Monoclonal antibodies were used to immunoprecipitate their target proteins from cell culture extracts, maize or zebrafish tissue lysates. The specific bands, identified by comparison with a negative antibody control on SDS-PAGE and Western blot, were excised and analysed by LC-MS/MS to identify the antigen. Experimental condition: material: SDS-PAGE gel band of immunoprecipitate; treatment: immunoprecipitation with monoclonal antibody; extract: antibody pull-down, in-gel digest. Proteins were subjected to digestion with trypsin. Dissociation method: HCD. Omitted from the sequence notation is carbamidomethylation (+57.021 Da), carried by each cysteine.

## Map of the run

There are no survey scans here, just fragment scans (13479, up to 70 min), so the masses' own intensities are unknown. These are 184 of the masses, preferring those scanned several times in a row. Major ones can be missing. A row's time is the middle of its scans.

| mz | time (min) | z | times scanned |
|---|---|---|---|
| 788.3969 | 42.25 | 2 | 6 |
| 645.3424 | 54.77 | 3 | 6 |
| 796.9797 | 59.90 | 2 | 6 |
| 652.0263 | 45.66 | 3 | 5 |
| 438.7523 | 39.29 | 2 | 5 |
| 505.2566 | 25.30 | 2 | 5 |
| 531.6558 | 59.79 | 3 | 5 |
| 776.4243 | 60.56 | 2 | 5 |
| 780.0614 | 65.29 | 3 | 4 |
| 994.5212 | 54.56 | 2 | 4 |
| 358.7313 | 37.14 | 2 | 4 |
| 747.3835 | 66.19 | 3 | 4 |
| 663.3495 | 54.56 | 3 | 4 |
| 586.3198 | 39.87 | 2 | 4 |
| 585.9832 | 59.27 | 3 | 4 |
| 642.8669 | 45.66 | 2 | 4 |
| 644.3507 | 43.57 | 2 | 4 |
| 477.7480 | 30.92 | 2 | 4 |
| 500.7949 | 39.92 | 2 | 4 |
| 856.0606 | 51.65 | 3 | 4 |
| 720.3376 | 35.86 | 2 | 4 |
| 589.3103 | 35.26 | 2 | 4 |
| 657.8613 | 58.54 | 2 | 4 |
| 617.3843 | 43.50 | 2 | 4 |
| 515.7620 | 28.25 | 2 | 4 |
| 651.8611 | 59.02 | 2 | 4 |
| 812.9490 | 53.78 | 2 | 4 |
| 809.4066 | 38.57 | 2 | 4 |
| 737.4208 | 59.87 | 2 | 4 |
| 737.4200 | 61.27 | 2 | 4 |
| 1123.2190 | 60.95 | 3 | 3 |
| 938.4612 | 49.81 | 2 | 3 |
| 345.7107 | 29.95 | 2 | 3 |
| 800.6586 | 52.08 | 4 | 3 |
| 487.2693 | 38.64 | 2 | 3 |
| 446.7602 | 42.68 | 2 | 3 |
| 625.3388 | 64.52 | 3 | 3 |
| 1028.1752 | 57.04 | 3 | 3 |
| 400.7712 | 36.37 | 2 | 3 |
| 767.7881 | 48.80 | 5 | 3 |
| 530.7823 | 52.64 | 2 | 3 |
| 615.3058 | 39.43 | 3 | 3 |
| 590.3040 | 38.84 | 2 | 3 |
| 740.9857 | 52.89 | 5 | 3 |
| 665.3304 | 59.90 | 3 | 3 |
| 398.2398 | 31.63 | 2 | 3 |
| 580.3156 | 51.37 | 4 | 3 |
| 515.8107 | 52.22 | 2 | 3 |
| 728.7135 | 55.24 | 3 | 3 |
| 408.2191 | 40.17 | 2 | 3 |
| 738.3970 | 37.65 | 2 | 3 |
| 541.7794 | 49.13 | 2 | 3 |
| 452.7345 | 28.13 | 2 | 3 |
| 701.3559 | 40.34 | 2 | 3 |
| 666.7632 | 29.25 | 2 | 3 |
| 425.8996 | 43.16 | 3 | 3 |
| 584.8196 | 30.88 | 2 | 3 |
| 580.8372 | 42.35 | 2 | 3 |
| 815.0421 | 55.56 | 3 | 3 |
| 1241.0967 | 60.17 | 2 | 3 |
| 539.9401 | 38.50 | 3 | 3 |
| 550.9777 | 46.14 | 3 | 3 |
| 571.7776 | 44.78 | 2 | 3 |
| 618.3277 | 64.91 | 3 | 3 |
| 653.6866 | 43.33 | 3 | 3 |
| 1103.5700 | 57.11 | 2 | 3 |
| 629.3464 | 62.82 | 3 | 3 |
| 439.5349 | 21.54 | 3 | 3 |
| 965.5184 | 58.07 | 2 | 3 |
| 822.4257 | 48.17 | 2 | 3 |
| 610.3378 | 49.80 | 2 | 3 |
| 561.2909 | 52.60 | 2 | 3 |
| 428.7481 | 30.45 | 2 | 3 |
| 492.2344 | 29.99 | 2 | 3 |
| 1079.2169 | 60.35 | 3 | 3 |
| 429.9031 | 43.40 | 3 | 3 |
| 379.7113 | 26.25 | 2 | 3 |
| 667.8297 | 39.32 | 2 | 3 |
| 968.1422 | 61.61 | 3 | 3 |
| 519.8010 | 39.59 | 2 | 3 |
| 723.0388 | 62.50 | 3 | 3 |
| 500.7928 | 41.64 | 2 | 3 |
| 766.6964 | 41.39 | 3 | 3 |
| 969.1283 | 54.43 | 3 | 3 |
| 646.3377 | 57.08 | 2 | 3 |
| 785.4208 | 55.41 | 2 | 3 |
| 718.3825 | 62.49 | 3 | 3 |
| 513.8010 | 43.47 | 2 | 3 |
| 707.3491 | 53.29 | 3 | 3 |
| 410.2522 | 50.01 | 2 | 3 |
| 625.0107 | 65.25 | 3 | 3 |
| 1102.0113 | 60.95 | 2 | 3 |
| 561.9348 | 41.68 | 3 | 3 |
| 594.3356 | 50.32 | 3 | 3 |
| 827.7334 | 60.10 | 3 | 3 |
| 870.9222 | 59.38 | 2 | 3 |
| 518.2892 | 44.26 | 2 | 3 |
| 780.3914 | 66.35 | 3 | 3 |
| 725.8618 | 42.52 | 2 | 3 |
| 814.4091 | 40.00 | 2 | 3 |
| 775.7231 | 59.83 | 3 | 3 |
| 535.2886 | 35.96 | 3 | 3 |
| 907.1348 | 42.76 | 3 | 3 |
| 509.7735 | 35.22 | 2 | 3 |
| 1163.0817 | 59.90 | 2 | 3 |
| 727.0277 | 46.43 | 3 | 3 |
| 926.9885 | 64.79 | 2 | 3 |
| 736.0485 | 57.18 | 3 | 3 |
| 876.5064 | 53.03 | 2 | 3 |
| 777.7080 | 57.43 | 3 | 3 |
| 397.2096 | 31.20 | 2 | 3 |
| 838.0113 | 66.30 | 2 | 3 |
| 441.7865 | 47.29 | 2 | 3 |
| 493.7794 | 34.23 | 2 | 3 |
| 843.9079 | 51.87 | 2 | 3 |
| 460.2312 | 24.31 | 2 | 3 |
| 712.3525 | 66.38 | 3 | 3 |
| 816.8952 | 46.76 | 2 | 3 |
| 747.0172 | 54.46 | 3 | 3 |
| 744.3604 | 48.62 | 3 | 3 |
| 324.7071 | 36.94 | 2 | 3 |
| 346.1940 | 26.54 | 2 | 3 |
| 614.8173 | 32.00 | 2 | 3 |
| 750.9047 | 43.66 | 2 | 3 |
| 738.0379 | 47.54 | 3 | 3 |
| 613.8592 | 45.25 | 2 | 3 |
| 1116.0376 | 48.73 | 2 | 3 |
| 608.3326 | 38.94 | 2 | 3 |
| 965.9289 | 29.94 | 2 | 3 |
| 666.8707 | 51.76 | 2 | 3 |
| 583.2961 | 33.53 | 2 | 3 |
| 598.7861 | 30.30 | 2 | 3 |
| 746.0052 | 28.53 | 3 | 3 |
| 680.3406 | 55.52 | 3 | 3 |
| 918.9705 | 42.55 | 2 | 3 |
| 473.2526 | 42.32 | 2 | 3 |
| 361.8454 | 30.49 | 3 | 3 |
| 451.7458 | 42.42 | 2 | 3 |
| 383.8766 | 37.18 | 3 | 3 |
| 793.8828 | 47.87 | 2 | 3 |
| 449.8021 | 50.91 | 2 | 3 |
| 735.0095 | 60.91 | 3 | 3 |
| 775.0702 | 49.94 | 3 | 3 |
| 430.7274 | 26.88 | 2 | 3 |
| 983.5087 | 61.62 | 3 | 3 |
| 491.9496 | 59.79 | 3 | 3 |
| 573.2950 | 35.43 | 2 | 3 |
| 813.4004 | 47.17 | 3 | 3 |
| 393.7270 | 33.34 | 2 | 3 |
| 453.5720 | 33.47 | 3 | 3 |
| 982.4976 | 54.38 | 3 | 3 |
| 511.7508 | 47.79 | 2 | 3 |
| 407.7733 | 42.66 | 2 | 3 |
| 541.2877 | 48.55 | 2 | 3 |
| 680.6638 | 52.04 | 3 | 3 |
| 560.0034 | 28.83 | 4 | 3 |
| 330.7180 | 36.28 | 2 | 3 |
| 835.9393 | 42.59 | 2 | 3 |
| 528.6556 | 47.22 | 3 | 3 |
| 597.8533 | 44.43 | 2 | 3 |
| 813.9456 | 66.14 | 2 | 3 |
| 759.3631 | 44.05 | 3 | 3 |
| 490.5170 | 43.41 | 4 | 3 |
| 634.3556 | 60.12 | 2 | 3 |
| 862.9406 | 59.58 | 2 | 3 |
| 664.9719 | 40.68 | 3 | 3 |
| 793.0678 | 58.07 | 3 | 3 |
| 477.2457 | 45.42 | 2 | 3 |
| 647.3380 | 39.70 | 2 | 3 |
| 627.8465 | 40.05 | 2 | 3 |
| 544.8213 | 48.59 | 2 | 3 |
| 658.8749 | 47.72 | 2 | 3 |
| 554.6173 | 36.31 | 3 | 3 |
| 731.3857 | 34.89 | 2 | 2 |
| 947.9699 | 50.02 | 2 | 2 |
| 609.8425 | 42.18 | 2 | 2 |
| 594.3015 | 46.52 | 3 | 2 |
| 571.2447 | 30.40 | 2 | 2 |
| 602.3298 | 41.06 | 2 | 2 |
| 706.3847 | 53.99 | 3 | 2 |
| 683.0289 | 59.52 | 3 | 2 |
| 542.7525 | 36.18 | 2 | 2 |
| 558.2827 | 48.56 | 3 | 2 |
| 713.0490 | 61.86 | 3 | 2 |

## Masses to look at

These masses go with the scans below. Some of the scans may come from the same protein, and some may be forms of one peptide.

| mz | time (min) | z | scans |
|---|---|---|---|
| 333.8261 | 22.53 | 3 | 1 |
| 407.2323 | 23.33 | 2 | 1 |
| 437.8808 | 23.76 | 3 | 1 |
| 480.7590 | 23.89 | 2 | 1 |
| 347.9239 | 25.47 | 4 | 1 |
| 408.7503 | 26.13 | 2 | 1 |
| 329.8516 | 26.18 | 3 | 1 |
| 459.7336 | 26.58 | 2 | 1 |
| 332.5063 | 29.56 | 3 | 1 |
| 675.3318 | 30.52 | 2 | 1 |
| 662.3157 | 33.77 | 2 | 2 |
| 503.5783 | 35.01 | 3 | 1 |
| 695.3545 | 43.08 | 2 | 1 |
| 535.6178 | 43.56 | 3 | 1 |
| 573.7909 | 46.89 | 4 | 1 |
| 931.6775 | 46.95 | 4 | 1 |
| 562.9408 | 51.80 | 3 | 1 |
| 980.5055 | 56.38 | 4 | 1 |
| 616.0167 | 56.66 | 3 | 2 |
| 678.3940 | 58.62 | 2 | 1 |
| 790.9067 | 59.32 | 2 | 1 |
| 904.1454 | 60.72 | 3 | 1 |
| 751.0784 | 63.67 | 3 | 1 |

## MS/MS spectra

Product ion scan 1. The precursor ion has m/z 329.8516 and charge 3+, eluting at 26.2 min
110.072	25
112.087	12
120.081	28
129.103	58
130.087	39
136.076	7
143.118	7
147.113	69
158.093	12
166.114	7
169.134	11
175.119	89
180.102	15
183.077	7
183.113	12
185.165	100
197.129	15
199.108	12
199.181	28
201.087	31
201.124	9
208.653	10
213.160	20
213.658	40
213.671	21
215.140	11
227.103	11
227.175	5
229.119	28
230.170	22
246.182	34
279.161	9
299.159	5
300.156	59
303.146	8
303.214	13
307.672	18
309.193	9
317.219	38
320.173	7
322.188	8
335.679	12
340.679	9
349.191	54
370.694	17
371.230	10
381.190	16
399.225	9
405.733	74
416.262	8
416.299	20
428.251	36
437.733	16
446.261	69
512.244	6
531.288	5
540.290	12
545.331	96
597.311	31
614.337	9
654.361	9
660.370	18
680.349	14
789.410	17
Labelled peaks:
y1: 175.12
y7-CH4SO²⁺: 405.73
y6-CH4SO²⁺: 349.19
y5-NH3: 597.31
a2: 199.18
y5²⁺: 307.67
y7²⁺: 437.73
y6²⁺: 381.19
y4-NH3: 540.29
y1-NH3: 158.09
imm R-NH3: 112.09
y4²⁺: 279.16
y5: 614.34
y2²⁺: 166.11
y5-NH3²⁺: 299.16
b2: 227.18
Best candidate: ILM[Oxidation]GPERR (99%)
From: ATP-dependent zinc metalloprotease YME1L1 (YME1L1, Q96TA2, Homo sapiens)

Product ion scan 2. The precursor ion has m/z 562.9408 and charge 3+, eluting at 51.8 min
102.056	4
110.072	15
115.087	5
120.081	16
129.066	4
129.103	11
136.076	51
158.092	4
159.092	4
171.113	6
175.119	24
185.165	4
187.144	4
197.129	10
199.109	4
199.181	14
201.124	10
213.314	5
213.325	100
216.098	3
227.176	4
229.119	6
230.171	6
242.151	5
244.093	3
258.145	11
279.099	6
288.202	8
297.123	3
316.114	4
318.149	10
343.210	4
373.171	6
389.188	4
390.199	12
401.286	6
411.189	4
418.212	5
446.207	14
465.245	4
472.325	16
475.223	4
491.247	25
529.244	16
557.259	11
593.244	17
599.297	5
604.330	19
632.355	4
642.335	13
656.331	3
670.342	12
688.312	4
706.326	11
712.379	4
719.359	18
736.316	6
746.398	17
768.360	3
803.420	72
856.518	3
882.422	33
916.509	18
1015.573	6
Labelled peaks:
imm Y: 136.08
y7: 882.42
y4: 491.25
y5: 604.33
y6: 719.36
b6: 593.24
b6-CH4SO: 529.24
b5: 446.21
y3: 390.20
y1-H2O: 129.10
b7: 706.33
y2-H2O: 258.15
int M[Oxidation]GI: 318.15
y3-NH3: 373.17
a5: 418.21
imm E: 102.06
int AM[Oxidation]GI: 389.19
b7-H2O: 688.31
b2: 129.07
Best candidate: GAM[Oxidation]GIM[Oxidation]LVYDITNEK (99%)
From: Ras-related protein Rab-8A (RAB8A, P61006, Homo sapiens) (or a close relative)

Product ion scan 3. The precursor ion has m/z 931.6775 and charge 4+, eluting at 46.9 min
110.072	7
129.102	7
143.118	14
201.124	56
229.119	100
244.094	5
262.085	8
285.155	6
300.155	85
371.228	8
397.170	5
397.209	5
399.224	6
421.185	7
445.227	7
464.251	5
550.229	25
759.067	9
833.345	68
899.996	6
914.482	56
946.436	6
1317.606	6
Labelled peaks:
b2: 229.12
b3: 300.16
y7: 833.35
a2: 201.12
y4: 550.23
int NM[Oxidation]: 262.09
a4: 371.23
y3: 421.19
y1-H2O: 129.10
imm H: 110.07
b4: 399.22
int AVN: 285.16
y8: 946.44
y11: 1317.61
int LPAD: 397.21
int DQ: 244.09
Best candidate: VEAVNM[Oxidation]AEGIIHDTETKM[Oxidation]EEFKDQLPADECNK (90%)
From: Stress-70 protein, mitochondrial (HSPA9, P38646, Homo sapiens)

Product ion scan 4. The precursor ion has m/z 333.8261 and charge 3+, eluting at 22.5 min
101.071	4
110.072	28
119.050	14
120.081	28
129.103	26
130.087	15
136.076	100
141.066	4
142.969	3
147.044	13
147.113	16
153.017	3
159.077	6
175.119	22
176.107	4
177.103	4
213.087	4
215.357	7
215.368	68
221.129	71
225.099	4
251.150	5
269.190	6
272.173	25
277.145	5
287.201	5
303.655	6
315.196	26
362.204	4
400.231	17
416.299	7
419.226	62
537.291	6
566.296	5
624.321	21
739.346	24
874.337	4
Labelled peaks:
imm Y: 136.08
imm H: 110.07
y2: 272.17
y6: 739.35
y1: 175.12
y5: 624.32
y3: 400.23
y4: 537.29
imm Q: 101.07
Best candidate: YPDSHQPR (99%)
From: HCLS1-associated protein X-1 (HAX1, O00165, Homo sapiens)

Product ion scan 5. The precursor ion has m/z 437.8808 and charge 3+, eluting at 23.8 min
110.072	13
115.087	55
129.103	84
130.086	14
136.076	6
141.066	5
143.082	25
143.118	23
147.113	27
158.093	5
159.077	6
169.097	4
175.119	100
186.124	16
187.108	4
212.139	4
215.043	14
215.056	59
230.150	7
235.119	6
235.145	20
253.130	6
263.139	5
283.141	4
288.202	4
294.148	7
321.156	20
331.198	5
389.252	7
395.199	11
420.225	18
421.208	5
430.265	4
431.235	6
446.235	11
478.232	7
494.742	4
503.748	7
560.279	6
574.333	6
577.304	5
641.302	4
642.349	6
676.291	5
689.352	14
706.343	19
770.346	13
Labelled peaks:
y1-H2O: 129.10
a2: 115.09
y1: 147.11
b2: 143.08
y5²⁺: 321.16
y6-CH4SO: 706.34
y1-NH3: 130.09
y6: 770.35
y8-CH4SO²⁺: 446.24
y3: 395.20
y2: 294.15
y2-CH4SO: 230.15
y8²⁺: 478.23
y5-CH4SO: 577.30
y3-CH4SO: 331.20
b6-NH3²⁺: 263.14
y5: 641.30
y4-CH4SO: 430.27
Best candidate: AAVDGKEM[Oxidation]VTM[Oxidation]K (99%)
From: ATP-dependent zinc metalloprotease YME1L1 (YME1L1, Q96TA2, Homo sapiens)

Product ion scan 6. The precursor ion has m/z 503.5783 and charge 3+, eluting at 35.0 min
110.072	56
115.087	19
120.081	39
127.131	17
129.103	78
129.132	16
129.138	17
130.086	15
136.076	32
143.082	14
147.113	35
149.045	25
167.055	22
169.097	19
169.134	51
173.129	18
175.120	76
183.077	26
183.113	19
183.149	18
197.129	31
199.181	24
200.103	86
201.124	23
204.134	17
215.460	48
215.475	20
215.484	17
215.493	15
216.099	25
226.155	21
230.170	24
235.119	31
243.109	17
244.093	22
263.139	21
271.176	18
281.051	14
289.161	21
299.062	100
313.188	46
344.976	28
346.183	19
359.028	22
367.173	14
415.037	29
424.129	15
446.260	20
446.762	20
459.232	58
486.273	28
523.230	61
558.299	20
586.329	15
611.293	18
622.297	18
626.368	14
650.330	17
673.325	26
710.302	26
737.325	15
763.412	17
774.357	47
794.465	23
Labelled peaks:
b2: 200.10
y1: 175.12
y5: 523.23
y5-CH4SO: 459.23
b3: 313.19
y7-CH4SO: 673.33
b2-NH3: 183.08
y3: 289.16
y6-CH4SO: 558.30
y6: 622.30
y7: 737.33
Best candidate: AQLLAQM[Oxidation]DVSM[Oxidation]GGR (99%)
From: ATP-dependent zinc metalloprotease YME1L1 (YME1L1, Q96TA2, Homo sapiens)

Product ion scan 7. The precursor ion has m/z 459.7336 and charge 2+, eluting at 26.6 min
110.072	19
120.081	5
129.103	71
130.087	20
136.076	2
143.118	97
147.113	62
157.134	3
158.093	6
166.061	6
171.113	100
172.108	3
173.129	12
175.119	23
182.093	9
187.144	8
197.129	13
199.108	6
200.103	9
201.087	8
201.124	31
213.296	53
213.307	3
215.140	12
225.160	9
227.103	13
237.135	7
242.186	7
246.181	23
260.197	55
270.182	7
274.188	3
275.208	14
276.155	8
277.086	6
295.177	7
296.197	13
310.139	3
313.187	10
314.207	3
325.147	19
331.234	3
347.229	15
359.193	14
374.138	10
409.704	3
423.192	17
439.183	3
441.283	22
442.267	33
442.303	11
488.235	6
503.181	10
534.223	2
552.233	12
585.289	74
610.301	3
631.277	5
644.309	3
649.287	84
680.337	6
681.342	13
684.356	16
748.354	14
Labelled peaks:
b2: 171.11
a2: 143.12
y5: 649.29
y5-CH4SO: 585.29
y1-H2O: 129.10
y1: 147.11
y1-NH3: 130.09
y5²⁺: 325.15
y3: 423.19
y6-CH4SO: 684.36
y6: 748.35
y3-CH4SO: 359.19
int VVP: 296.20
y4: 552.23
int PEM[Oxidation]: 374.14
int PEM[Oxidation]E: 503.18
y2: 276.16
b3: 270.18
a3: 242.19
y4-CH4SO: 488.24
y5-H2O: 631.28
y4-H2O: 534.22
Best candidate: AVVPEM[Oxidation]EK (99%)
From: Dehydrogenase/reductase SDR family member 4 (DHRS4, Q9BTZ2, Homo sapiens) (or a close relative)

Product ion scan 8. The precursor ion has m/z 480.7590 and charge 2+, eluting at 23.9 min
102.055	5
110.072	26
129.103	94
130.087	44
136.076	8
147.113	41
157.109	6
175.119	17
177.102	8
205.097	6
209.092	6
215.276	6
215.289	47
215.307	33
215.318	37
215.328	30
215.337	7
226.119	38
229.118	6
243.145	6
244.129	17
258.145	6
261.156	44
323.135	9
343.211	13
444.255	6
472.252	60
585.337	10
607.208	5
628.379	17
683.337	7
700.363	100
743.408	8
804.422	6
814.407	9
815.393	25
Labelled peaks:
b6: 700.36
y1-H2O: 129.10
b4: 472.25
y1-NH3: 130.09
y2: 261.16
y1: 147.11
y2-NH3: 244.13
b3: 343.21
b5: 585.34
b7: 814.41
b6-NH3: 683.34
y2-H2O: 243.15
int VE: 229.12
a4: 444.26
imm E: 102.06
Best candidate: RSVEIDNK (99%)
From: ATP-dependent zinc metalloprotease YME1L1 (YME1L1, Q96TA2, Homo sapiens)

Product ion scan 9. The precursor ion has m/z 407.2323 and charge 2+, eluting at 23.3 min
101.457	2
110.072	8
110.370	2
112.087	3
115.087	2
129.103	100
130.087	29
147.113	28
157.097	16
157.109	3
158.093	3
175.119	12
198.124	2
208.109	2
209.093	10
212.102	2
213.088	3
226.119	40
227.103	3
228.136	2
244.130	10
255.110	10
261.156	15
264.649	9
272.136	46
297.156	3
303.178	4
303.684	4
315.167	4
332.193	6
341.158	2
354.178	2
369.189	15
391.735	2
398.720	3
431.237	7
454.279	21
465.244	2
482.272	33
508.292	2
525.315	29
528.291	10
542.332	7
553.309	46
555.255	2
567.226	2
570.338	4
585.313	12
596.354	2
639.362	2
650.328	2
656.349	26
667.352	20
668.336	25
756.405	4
Labelled peaks:
y1-H2O: 129.10
b2: 272.14
b5: 553.31
b4: 482.27
y1-NH3: 130.09
a5: 525.32
y1: 147.11
a4: 454.28
b6: 667.35
b3: 369.19
y2: 261.16
b2-NH3: 255.11
y2-NH3: 244.13
y5: 542.33
y3: 332.19
y3-NH3: 315.17
int DP: 213.09
precursor-NH3²⁺: 398.72
imm R-NH3: 112.09
b6-NH3: 650.33
a6: 639.36
b4-NH3: 465.24
Best candidate: RDPLANK (98%)
From: Dehydrogenase/reductase SDR family member 4 (DHRS4, Q9BTZ2, Homo sapiens)

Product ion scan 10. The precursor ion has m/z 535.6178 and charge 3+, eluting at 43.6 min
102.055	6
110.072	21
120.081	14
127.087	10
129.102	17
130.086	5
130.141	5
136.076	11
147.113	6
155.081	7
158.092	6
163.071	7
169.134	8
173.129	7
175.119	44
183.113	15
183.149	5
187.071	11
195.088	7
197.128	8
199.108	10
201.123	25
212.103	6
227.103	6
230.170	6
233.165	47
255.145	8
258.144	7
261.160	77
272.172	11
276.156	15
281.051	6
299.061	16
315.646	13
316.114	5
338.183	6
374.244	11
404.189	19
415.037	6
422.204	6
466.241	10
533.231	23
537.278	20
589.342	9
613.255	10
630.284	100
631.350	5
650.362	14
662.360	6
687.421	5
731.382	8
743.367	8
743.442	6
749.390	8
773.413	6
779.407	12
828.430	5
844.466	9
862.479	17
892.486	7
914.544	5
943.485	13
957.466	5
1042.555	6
Labelled peaks:
y5: 630.28
y1: 175.12
y4: 533.23
imm H: 110.07
y3: 404.19
b9: 862.48
y8: 943.49
y5²⁺: 315.65
a2: 127.09
y5-NH3: 613.26
b9-H2O: 844.47
b8: 749.39
b8-H2O: 731.38
y6: 743.37
b2: 155.08
y1-NH3: 158.09
y9: 1042.56
b7: 662.36
imm E: 102.06
Best candidate: GPTLGHVSLLPENDR (99%)
From: ATP-dependent zinc metalloprotease YME1L1 (YME1L1, Q96TA2, Homo sapiens)

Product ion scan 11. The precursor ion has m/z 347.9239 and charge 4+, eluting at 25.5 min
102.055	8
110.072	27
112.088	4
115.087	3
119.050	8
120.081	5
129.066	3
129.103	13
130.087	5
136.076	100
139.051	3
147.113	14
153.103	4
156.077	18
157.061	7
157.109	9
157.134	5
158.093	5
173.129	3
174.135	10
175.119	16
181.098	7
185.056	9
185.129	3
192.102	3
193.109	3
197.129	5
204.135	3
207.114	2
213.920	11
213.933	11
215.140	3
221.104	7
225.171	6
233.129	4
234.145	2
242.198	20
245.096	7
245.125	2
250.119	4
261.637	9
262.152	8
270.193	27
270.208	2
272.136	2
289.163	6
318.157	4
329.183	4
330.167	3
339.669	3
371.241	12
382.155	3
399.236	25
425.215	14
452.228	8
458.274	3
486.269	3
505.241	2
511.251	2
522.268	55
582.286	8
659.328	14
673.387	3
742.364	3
Labelled peaks:
imm Y: 136.08
y4: 522.27
b2: 270.19
imm H: 110.07
b3: 399.24
a2: 242.20
y1: 175.12
y3: 425.22
y5: 659.33
a3: 371.24
y1-H2O: 157.11
y4²⁺: 261.64
imm E: 102.06
y2: 262.15
int PM[Oxidation]: 245.10
y1-NH3: 158.09
imm R-NH3: 112.09
a4: 458.27
y5²⁺: 330.17
b4: 486.27
y6-CH4SO: 742.36
int PM[Oxidation]H: 382.16
y4-NH3: 505.24
y2-NH3: 245.13
Best candidate: RIESPM[Oxidation]HPYSR (99%)
From: ATP-dependent zinc metalloprotease YME1L1 (YME1L1, Q96TA2, Homo sapiens)

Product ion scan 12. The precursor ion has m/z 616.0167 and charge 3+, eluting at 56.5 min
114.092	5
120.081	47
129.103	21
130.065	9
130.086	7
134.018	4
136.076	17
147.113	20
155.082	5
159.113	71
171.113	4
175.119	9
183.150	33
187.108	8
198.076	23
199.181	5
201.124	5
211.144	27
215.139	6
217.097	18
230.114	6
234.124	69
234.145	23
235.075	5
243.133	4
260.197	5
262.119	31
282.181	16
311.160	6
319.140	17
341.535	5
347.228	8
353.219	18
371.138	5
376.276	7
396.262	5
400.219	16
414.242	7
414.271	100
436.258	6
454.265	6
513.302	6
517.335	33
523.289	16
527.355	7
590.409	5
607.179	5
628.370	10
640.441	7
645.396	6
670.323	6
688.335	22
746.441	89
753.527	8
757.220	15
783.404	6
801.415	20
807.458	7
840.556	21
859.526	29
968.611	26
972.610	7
Labelled peaks:
y7: 746.44
a2: 159.11
y5: 517.34
y8: 859.53
y2: 234.15
y1-H2O: 129.10
y1: 147.11
int PLAA: 353.22
int ITQG: 400.22
int PLA: 282.18
y6-NH3: 628.37
y3: 347.23
b2: 187.11
y9: 972.61
y1-NH3: 130.09
int PLAAT: 454.27
y6: 645.40
Best candidate: SVPLAATSM[Oxidation]LITQGLISK (99%)
From: OCIA domain-containing protein 1 (OCIAD1, Q9NX40, Homo sapiens)

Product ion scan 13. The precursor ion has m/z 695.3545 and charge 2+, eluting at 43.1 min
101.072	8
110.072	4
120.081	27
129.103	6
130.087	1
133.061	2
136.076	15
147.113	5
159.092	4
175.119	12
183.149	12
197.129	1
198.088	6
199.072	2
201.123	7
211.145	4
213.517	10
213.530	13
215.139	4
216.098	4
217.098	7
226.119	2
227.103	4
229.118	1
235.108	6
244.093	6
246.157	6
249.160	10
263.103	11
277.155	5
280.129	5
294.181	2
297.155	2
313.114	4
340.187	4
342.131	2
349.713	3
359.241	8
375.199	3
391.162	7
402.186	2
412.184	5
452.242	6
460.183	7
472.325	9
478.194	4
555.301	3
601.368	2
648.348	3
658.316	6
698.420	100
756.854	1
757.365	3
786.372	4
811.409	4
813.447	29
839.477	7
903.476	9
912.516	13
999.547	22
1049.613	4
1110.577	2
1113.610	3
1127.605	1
Labelled peaks:
y6: 698.42
y7: 813.45
imm F: 120.08
y9: 999.55
y8: 912.52
y1: 175.12
b2: 263.10
y4: 472.33
imm Q: 101.07
y3: 359.24
b4-H2O: 460.18
b3: 391.16
int QS-H2O: 198.09
int DQ: 244.09
a2: 235.11
y2: 246.16
int PE: 227.10
b4: 478.19
int PEI: 340.19
int QS: 216.10
y10-H2O²⁺: 555.30
y6²⁺: 349.71
y5: 601.37
y10-NH3: 1110.58
int DPE: 342.13
y10: 1127.61
Best candidate: FDQSVDPEIIAR (99%)
From: ATP-dependent zinc metalloprotease YME1L1 (YME1L1, Q96TA2, Homo sapiens)

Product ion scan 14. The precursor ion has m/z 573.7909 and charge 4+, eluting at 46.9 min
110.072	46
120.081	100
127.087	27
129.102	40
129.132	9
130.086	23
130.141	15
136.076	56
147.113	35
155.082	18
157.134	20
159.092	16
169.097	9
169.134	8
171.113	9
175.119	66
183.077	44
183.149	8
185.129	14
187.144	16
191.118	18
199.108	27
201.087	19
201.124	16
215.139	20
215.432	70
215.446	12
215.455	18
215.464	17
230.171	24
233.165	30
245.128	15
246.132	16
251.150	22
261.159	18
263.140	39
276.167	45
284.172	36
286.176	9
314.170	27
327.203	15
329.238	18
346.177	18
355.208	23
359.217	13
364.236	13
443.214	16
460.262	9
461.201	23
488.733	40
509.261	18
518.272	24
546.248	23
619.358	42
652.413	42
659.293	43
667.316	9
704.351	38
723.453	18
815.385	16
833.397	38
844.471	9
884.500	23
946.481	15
Relative to scan 10, this peptide measures about 687.30 Da heavier. Recurring here: scan 10's b2 and y1. Shifted by that mass, divided by the ion's charge: scan 10's y5²⁺ to 659.29 (y10²⁺ here).
Labelled peaks:
y1: 175.12
imm H: 110.07
y2: 276.17
y10²⁺: 659.29
y7²⁺: 488.73
a2: 127.09
y8²⁺: 546.25
b2: 155.08
imm W: 159.09
b9-H2O: 844.47
Best candidate: GPTLGHVSLLPEN[Deamidated]DRWNETR (80%)
From: ATP-dependent zinc metalloprotease YME1L1 (YME1L1, Q96TA2, Homo sapiens), if the peptide is right

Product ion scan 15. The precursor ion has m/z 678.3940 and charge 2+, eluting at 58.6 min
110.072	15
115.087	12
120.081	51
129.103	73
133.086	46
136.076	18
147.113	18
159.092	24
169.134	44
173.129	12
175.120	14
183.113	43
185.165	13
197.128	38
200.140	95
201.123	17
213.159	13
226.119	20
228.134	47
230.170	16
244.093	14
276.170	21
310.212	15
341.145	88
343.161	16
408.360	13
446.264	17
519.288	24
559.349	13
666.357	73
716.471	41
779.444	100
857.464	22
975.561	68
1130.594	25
Labelled peaks: -
Best candidate: unidentified

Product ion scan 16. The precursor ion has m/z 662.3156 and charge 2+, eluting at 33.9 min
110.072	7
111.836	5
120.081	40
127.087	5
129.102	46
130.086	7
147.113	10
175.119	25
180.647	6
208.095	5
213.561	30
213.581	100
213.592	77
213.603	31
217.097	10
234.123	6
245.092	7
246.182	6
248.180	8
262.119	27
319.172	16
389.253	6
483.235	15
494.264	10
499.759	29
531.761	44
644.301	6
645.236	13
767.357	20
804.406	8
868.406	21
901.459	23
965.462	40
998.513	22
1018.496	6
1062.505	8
Labelled peaks:
y1-H2O: 129.10
y10²⁺: 531.76
y9: 965.46
imm F: 120.08
y10-CH4SO²⁺: 499.76
b2: 262.12
y9-CH4SO: 901.46
y10-CH4SO: 998.51
y8: 868.41
y7: 767.36
y9²⁺: 483.24
y4: 494.26
y1: 147.11
y10: 1062.51
y8-CH4SO: 804.41
b2-NH3: 245.09
y1-NH3: 130.09
a2: 234.12
y2: 246.18
Best candidate: FNPPTGTDTM[Oxidation]VK (99%)
From: Nuclear pore complex protein Nup98-Nup96 (NUP98, P52948, Homo sapiens)

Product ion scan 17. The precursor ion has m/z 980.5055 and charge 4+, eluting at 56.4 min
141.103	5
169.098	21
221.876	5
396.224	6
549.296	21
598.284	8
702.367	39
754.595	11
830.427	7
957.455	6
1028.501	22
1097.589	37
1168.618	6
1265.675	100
Labelled peaks: -
Best candidate: not identified

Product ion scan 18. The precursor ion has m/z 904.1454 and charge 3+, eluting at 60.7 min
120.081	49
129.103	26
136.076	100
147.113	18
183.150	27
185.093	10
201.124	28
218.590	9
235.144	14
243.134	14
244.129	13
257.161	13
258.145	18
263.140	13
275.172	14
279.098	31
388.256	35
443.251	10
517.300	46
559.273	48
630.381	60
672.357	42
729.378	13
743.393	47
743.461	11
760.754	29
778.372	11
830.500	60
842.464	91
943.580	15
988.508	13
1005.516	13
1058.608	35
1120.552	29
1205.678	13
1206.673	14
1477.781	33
Labelled peaks:
imm Y: 136.08
b8: 842.46
y5: 630.38
y7: 830.50
imm F: 120.08
b5: 559.27
b7: 743.39
y4: 517.30
b6: 672.36
y3: 388.26
y9: 1058.61
y14: 1477.78
int YD: 279.10
b10: 1120.55
int IS: 201.12
y1-H2O: 129.10
y2-NH3: 258.15
y1: 147.11
y8: 943.58
y2: 275.17
y10 13C: 1206.67
int VY-CO: 235.14
int LE: 243.13
b9: 1005.52
b9-NH3: 988.51
y2-H2O: 257.16
y10: 1205.68
int VY: 263.14
int DK: 244.13
y6: 743.46
int SILE: 443.25
Best candidate: SEDKVIAVYDLGGGTFDISILEIQK (99%)
From: Stress-70 protein, mitochondrial (HSPA9, P38646, Homo sapiens)

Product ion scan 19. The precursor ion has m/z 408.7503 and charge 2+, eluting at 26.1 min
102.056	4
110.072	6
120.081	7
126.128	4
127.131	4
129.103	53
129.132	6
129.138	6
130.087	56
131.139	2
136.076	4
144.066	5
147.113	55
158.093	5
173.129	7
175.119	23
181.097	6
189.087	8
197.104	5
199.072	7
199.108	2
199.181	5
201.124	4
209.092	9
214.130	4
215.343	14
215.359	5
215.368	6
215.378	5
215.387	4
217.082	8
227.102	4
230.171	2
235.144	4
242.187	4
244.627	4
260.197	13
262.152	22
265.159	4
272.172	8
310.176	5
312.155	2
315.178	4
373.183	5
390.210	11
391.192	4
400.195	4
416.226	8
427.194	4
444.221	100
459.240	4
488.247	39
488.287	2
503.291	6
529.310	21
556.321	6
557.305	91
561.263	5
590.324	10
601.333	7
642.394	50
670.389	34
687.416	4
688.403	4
Labelled peaks:
b4: 444.22
b5: 557.31
y1-NH3: 130.09
y1: 147.11
y1-H2O: 129.10
a6: 642.39
b6: 670.39
a5: 529.31
y2: 260.20
a4: 416.23
b2-NH3: 197.10
b4-NH3: 427.19
b3: 315.18
y2-H2O: 242.19
b2: 214.13
imm E: 102.06
Best candidate: GRTEILK (95%)
From: ATP-dependent zinc metalloprotease YME1L1 (YME1L1, Q96TA2, Homo sapiens) (or a close relative)

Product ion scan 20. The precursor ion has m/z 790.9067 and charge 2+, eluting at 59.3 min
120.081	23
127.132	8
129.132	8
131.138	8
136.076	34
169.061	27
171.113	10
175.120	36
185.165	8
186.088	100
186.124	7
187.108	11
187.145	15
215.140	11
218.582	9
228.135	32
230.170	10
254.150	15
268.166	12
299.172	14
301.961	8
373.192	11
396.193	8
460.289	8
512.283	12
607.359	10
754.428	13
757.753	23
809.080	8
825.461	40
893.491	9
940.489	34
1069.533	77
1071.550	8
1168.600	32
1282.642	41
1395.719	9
Labelled peaks:
b2: 186.09
y9: 1069.53
y11: 1282.64
y7: 825.46
y1: 175.12
y8: 940.49
y10: 1168.60
int NI: 228.14
b2-NH3: 169.06
imm F: 120.08
int TL-CO: 187.15
b3: 299.17
y6: 754.43
b5: 512.28
int TL: 215.14
y5: 607.36
y12: 1395.72
y4: 460.29
int FFT: 396.19
Best candidate: ANINVEN[Deamidated]AFFTLAR (99%)
From: Ras-related protein Rab-8A (RAB8A, P61006, Homo sapiens)

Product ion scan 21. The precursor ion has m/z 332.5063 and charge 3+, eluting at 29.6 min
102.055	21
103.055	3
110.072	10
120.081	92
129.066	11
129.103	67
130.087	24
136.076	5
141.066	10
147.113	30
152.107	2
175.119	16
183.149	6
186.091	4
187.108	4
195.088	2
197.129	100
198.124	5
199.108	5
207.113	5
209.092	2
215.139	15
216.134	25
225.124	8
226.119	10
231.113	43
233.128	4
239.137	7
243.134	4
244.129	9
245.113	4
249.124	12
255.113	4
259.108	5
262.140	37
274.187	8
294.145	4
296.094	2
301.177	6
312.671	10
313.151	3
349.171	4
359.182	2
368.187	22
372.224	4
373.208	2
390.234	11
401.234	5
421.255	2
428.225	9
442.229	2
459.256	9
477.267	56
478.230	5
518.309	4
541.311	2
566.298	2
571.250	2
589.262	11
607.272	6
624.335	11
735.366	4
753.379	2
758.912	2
Labelled peaks:
imm F: 120.08
y1-H2O: 129.10
y4: 477.27
y2: 262.14
y1: 147.11
int SK: 216.13
y1-NH3: 130.09
y6-H2O²⁺: 368.19
a1: 102.06
a2: 215.14
y3: 390.23
y5: 624.34
y5²⁺: 312.67
y4-H2O: 459.26
y2-H2O: 244.13
b2-H2O: 225.12
y4²⁺: 239.14
int SK-H2O: 198.12
int FSKD: 478.23
b2: 243.13
y3-NH3²⁺: 187.11
y2-NH3: 245.11
y3-H2O: 372.22
y6-H2O: 735.37
y3-NH3: 373.21
y6: 753.38
Best candidate: ELEFSKDK (99%)
From: ATP-dependent zinc metalloprotease YME1L1 (YME1L1, Q96TA2, Homo sapiens)

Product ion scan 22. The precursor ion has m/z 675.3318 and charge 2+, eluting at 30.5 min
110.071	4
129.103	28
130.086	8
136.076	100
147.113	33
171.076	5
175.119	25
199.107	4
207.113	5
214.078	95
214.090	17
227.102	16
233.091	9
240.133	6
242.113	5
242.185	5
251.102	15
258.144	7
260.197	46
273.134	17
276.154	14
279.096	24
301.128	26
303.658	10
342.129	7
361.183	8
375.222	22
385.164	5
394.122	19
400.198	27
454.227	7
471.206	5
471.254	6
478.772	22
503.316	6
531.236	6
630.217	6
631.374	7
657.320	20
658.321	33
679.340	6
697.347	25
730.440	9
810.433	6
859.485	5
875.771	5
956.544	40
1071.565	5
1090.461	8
Labelled peaks:
imm Y: 136.08
y2: 260.20
y8: 956.54
y1: 147.11
y1-H2O: 129.10
int PEVQKD: 697.35
b2: 279.10
y8²⁺: 478.77
y3: 375.22
b3: 394.12
int PE: 227.10
a2: 251.10
y6: 730.44
b9: 1090.46
y1-NH3: 130.09
int PEVQ: 454.23
int DPE: 342.13
y5: 631.37
int VQKD: 471.25
y4: 503.32
y2-H2O: 242.19
y7: 859.49
y9: 1071.57
int PE-CO: 199.11
Best candidate: YDDPEVQKDIK (99%)
From: Stress-70 protein, mitochondrial (HSPA9, P38646, Homo sapiens)

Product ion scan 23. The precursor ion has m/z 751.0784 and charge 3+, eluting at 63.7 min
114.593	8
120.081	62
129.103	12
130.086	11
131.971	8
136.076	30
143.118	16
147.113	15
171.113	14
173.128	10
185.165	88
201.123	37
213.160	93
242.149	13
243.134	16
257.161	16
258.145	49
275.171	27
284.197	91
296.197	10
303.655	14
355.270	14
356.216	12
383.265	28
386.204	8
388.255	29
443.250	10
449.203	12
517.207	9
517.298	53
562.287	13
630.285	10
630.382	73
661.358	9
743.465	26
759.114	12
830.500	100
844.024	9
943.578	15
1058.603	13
Against scan 18, the neutral mass is about 459.20 Da lighter. Recurring here: scan 18's y2, y3, y4, y5, y6, y7, y8 and y9. Shifted by that mass: scan 18's b6 to 213.16 (b2 here), b7 to 284.20 (b3 here), b8 to 383.27 (b4 here), b10 to 661.36 (b6 here).
Labelled peaks:
y7: 830.50
b2: 213.16
b3: 284.20
a2: 185.17
y5: 630.38
imm F: 120.08
y4: 517.30
y2-NH3: 258.15
int IS: 201.12
imm Y: 136.08
y3: 388.26
b4: 383.27
y2: 275.17
y6: 743.47
int AV-CO: 143.12
y2-H2O: 257.16
int LE: 243.13
y1: 147.11
y8: 943.58
a4: 355.27
int AV: 171.11
y9: 1058.60
int IQ: 242.15
int AVYD: 449.20
int ILE: 356.22
y1-H2O: 129.10
y1-NH3: 130.09
int IS-CO: 173.13
int SILE: 443.25
b6: 661.36
Best candidate: VIAVYDLGGGTFDISILEIQK (99%)
From: Stress-70 protein, mitochondrial (HSPA9, P38646, Homo sapiens)

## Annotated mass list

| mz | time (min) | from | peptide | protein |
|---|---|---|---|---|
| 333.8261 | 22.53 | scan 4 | YPDSHQPR | HAX1 |
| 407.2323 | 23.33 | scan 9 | RDPLANK | DHRS4 |
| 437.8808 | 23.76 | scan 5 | AAVDGKEM[Oxidation]VTM[Oxidation]K | YME1L1 |
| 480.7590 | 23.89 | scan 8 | RSVEIDNK | YME1L1 |
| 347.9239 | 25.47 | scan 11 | RIESPM[Oxidation]HPYSR | YME1L1 |
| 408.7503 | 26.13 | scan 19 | GRTEILK | YME1L1 (or a close relative) |
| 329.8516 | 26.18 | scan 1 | ILM[Oxidation]GPERR | YME1L1 |
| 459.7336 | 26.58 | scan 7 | AVVPEM[Oxidation]EK | DHRS4 (or a close relative) |
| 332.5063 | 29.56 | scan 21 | ELEFSKDK | YME1L1 |
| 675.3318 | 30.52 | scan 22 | YDDPEVQKDIK | HSPA9 |
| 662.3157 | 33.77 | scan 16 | FNPPTGTDTM[Oxidation]VK | NUP98 |
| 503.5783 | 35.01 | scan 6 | AQLLAQM[Oxidation]DVSM[Oxidation]GGR | YME1L1 |
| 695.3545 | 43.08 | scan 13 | FDQSVDPEIIAR | YME1L1 |
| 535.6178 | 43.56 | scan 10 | GPTLGHVSLLPENDR | YME1L1 |
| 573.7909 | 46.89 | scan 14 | GPTLGHVSLLPEN[Deamidated]DRWNETR (uncertain) | YME1L1, if the peptide is right |
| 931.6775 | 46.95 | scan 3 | VEAVNM[Oxidation]AEGIIHDTETKM[Oxidation]EEFKDQLPADECNK | HSPA9 |
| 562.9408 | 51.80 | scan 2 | GAM[Oxidation]GIM[Oxidation]LVYDITNEK | RAB8A (or a close relative) |
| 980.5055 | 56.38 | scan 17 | unlabelled | - |
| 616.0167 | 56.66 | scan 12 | SVPLAATSM[Oxidation]LITQGLISK | OCIAD1 |
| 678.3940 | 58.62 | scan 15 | unlabelled | - |
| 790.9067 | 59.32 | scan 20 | ANINVEN[Deamidated]AFFTLAR | RAB8A |
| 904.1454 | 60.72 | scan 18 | SEDKVIAVYDLGGGTFDISILEIQK | HSPA9 |
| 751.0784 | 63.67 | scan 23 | VIAVYDLGGGTFDISILEIQK | HSPA9 |

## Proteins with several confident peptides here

- Scans 1, 5, 6, 8, 10, 11, 13, 19 and 21: 9 peptides of ATP-dependent zinc metalloprotease YME1L1 (YME1L1, Q96TA2, Homo sapiens). These scans cover residues 447-457, 511-517, 525-536, 557-591, 625-639 and 645-658 of its 773 residues. 1 of the peptides could also come from a close relative. Scan 14 may belong here too.
- Scans 2 and 20: 2 peptides of Ras-related protein Rab-8A (RAB8A, P61006, Homo sapiens). These scans cover residues 80-94 and 154-167 of its 207 residues. 1 of the peptides could also come from a close relative.
- Scans 3, 18, 22 and 23: 4 peptides of Stress-70 protein, mitochondrial (HSPA9, P38646, Homo sapiens). These scans cover residues 128-138, 235-259 and 579-610 of its 679 residues.
- Scans 7 and 9: 2 peptides of Dehydrogenase/reductase SDR family member 4 (DHRS4, Q9BTZ2, Homo sapiens). These scans cover residues 27-33 and 151-158 of its 278 residues. 1 of the peptides could also come from a close relative.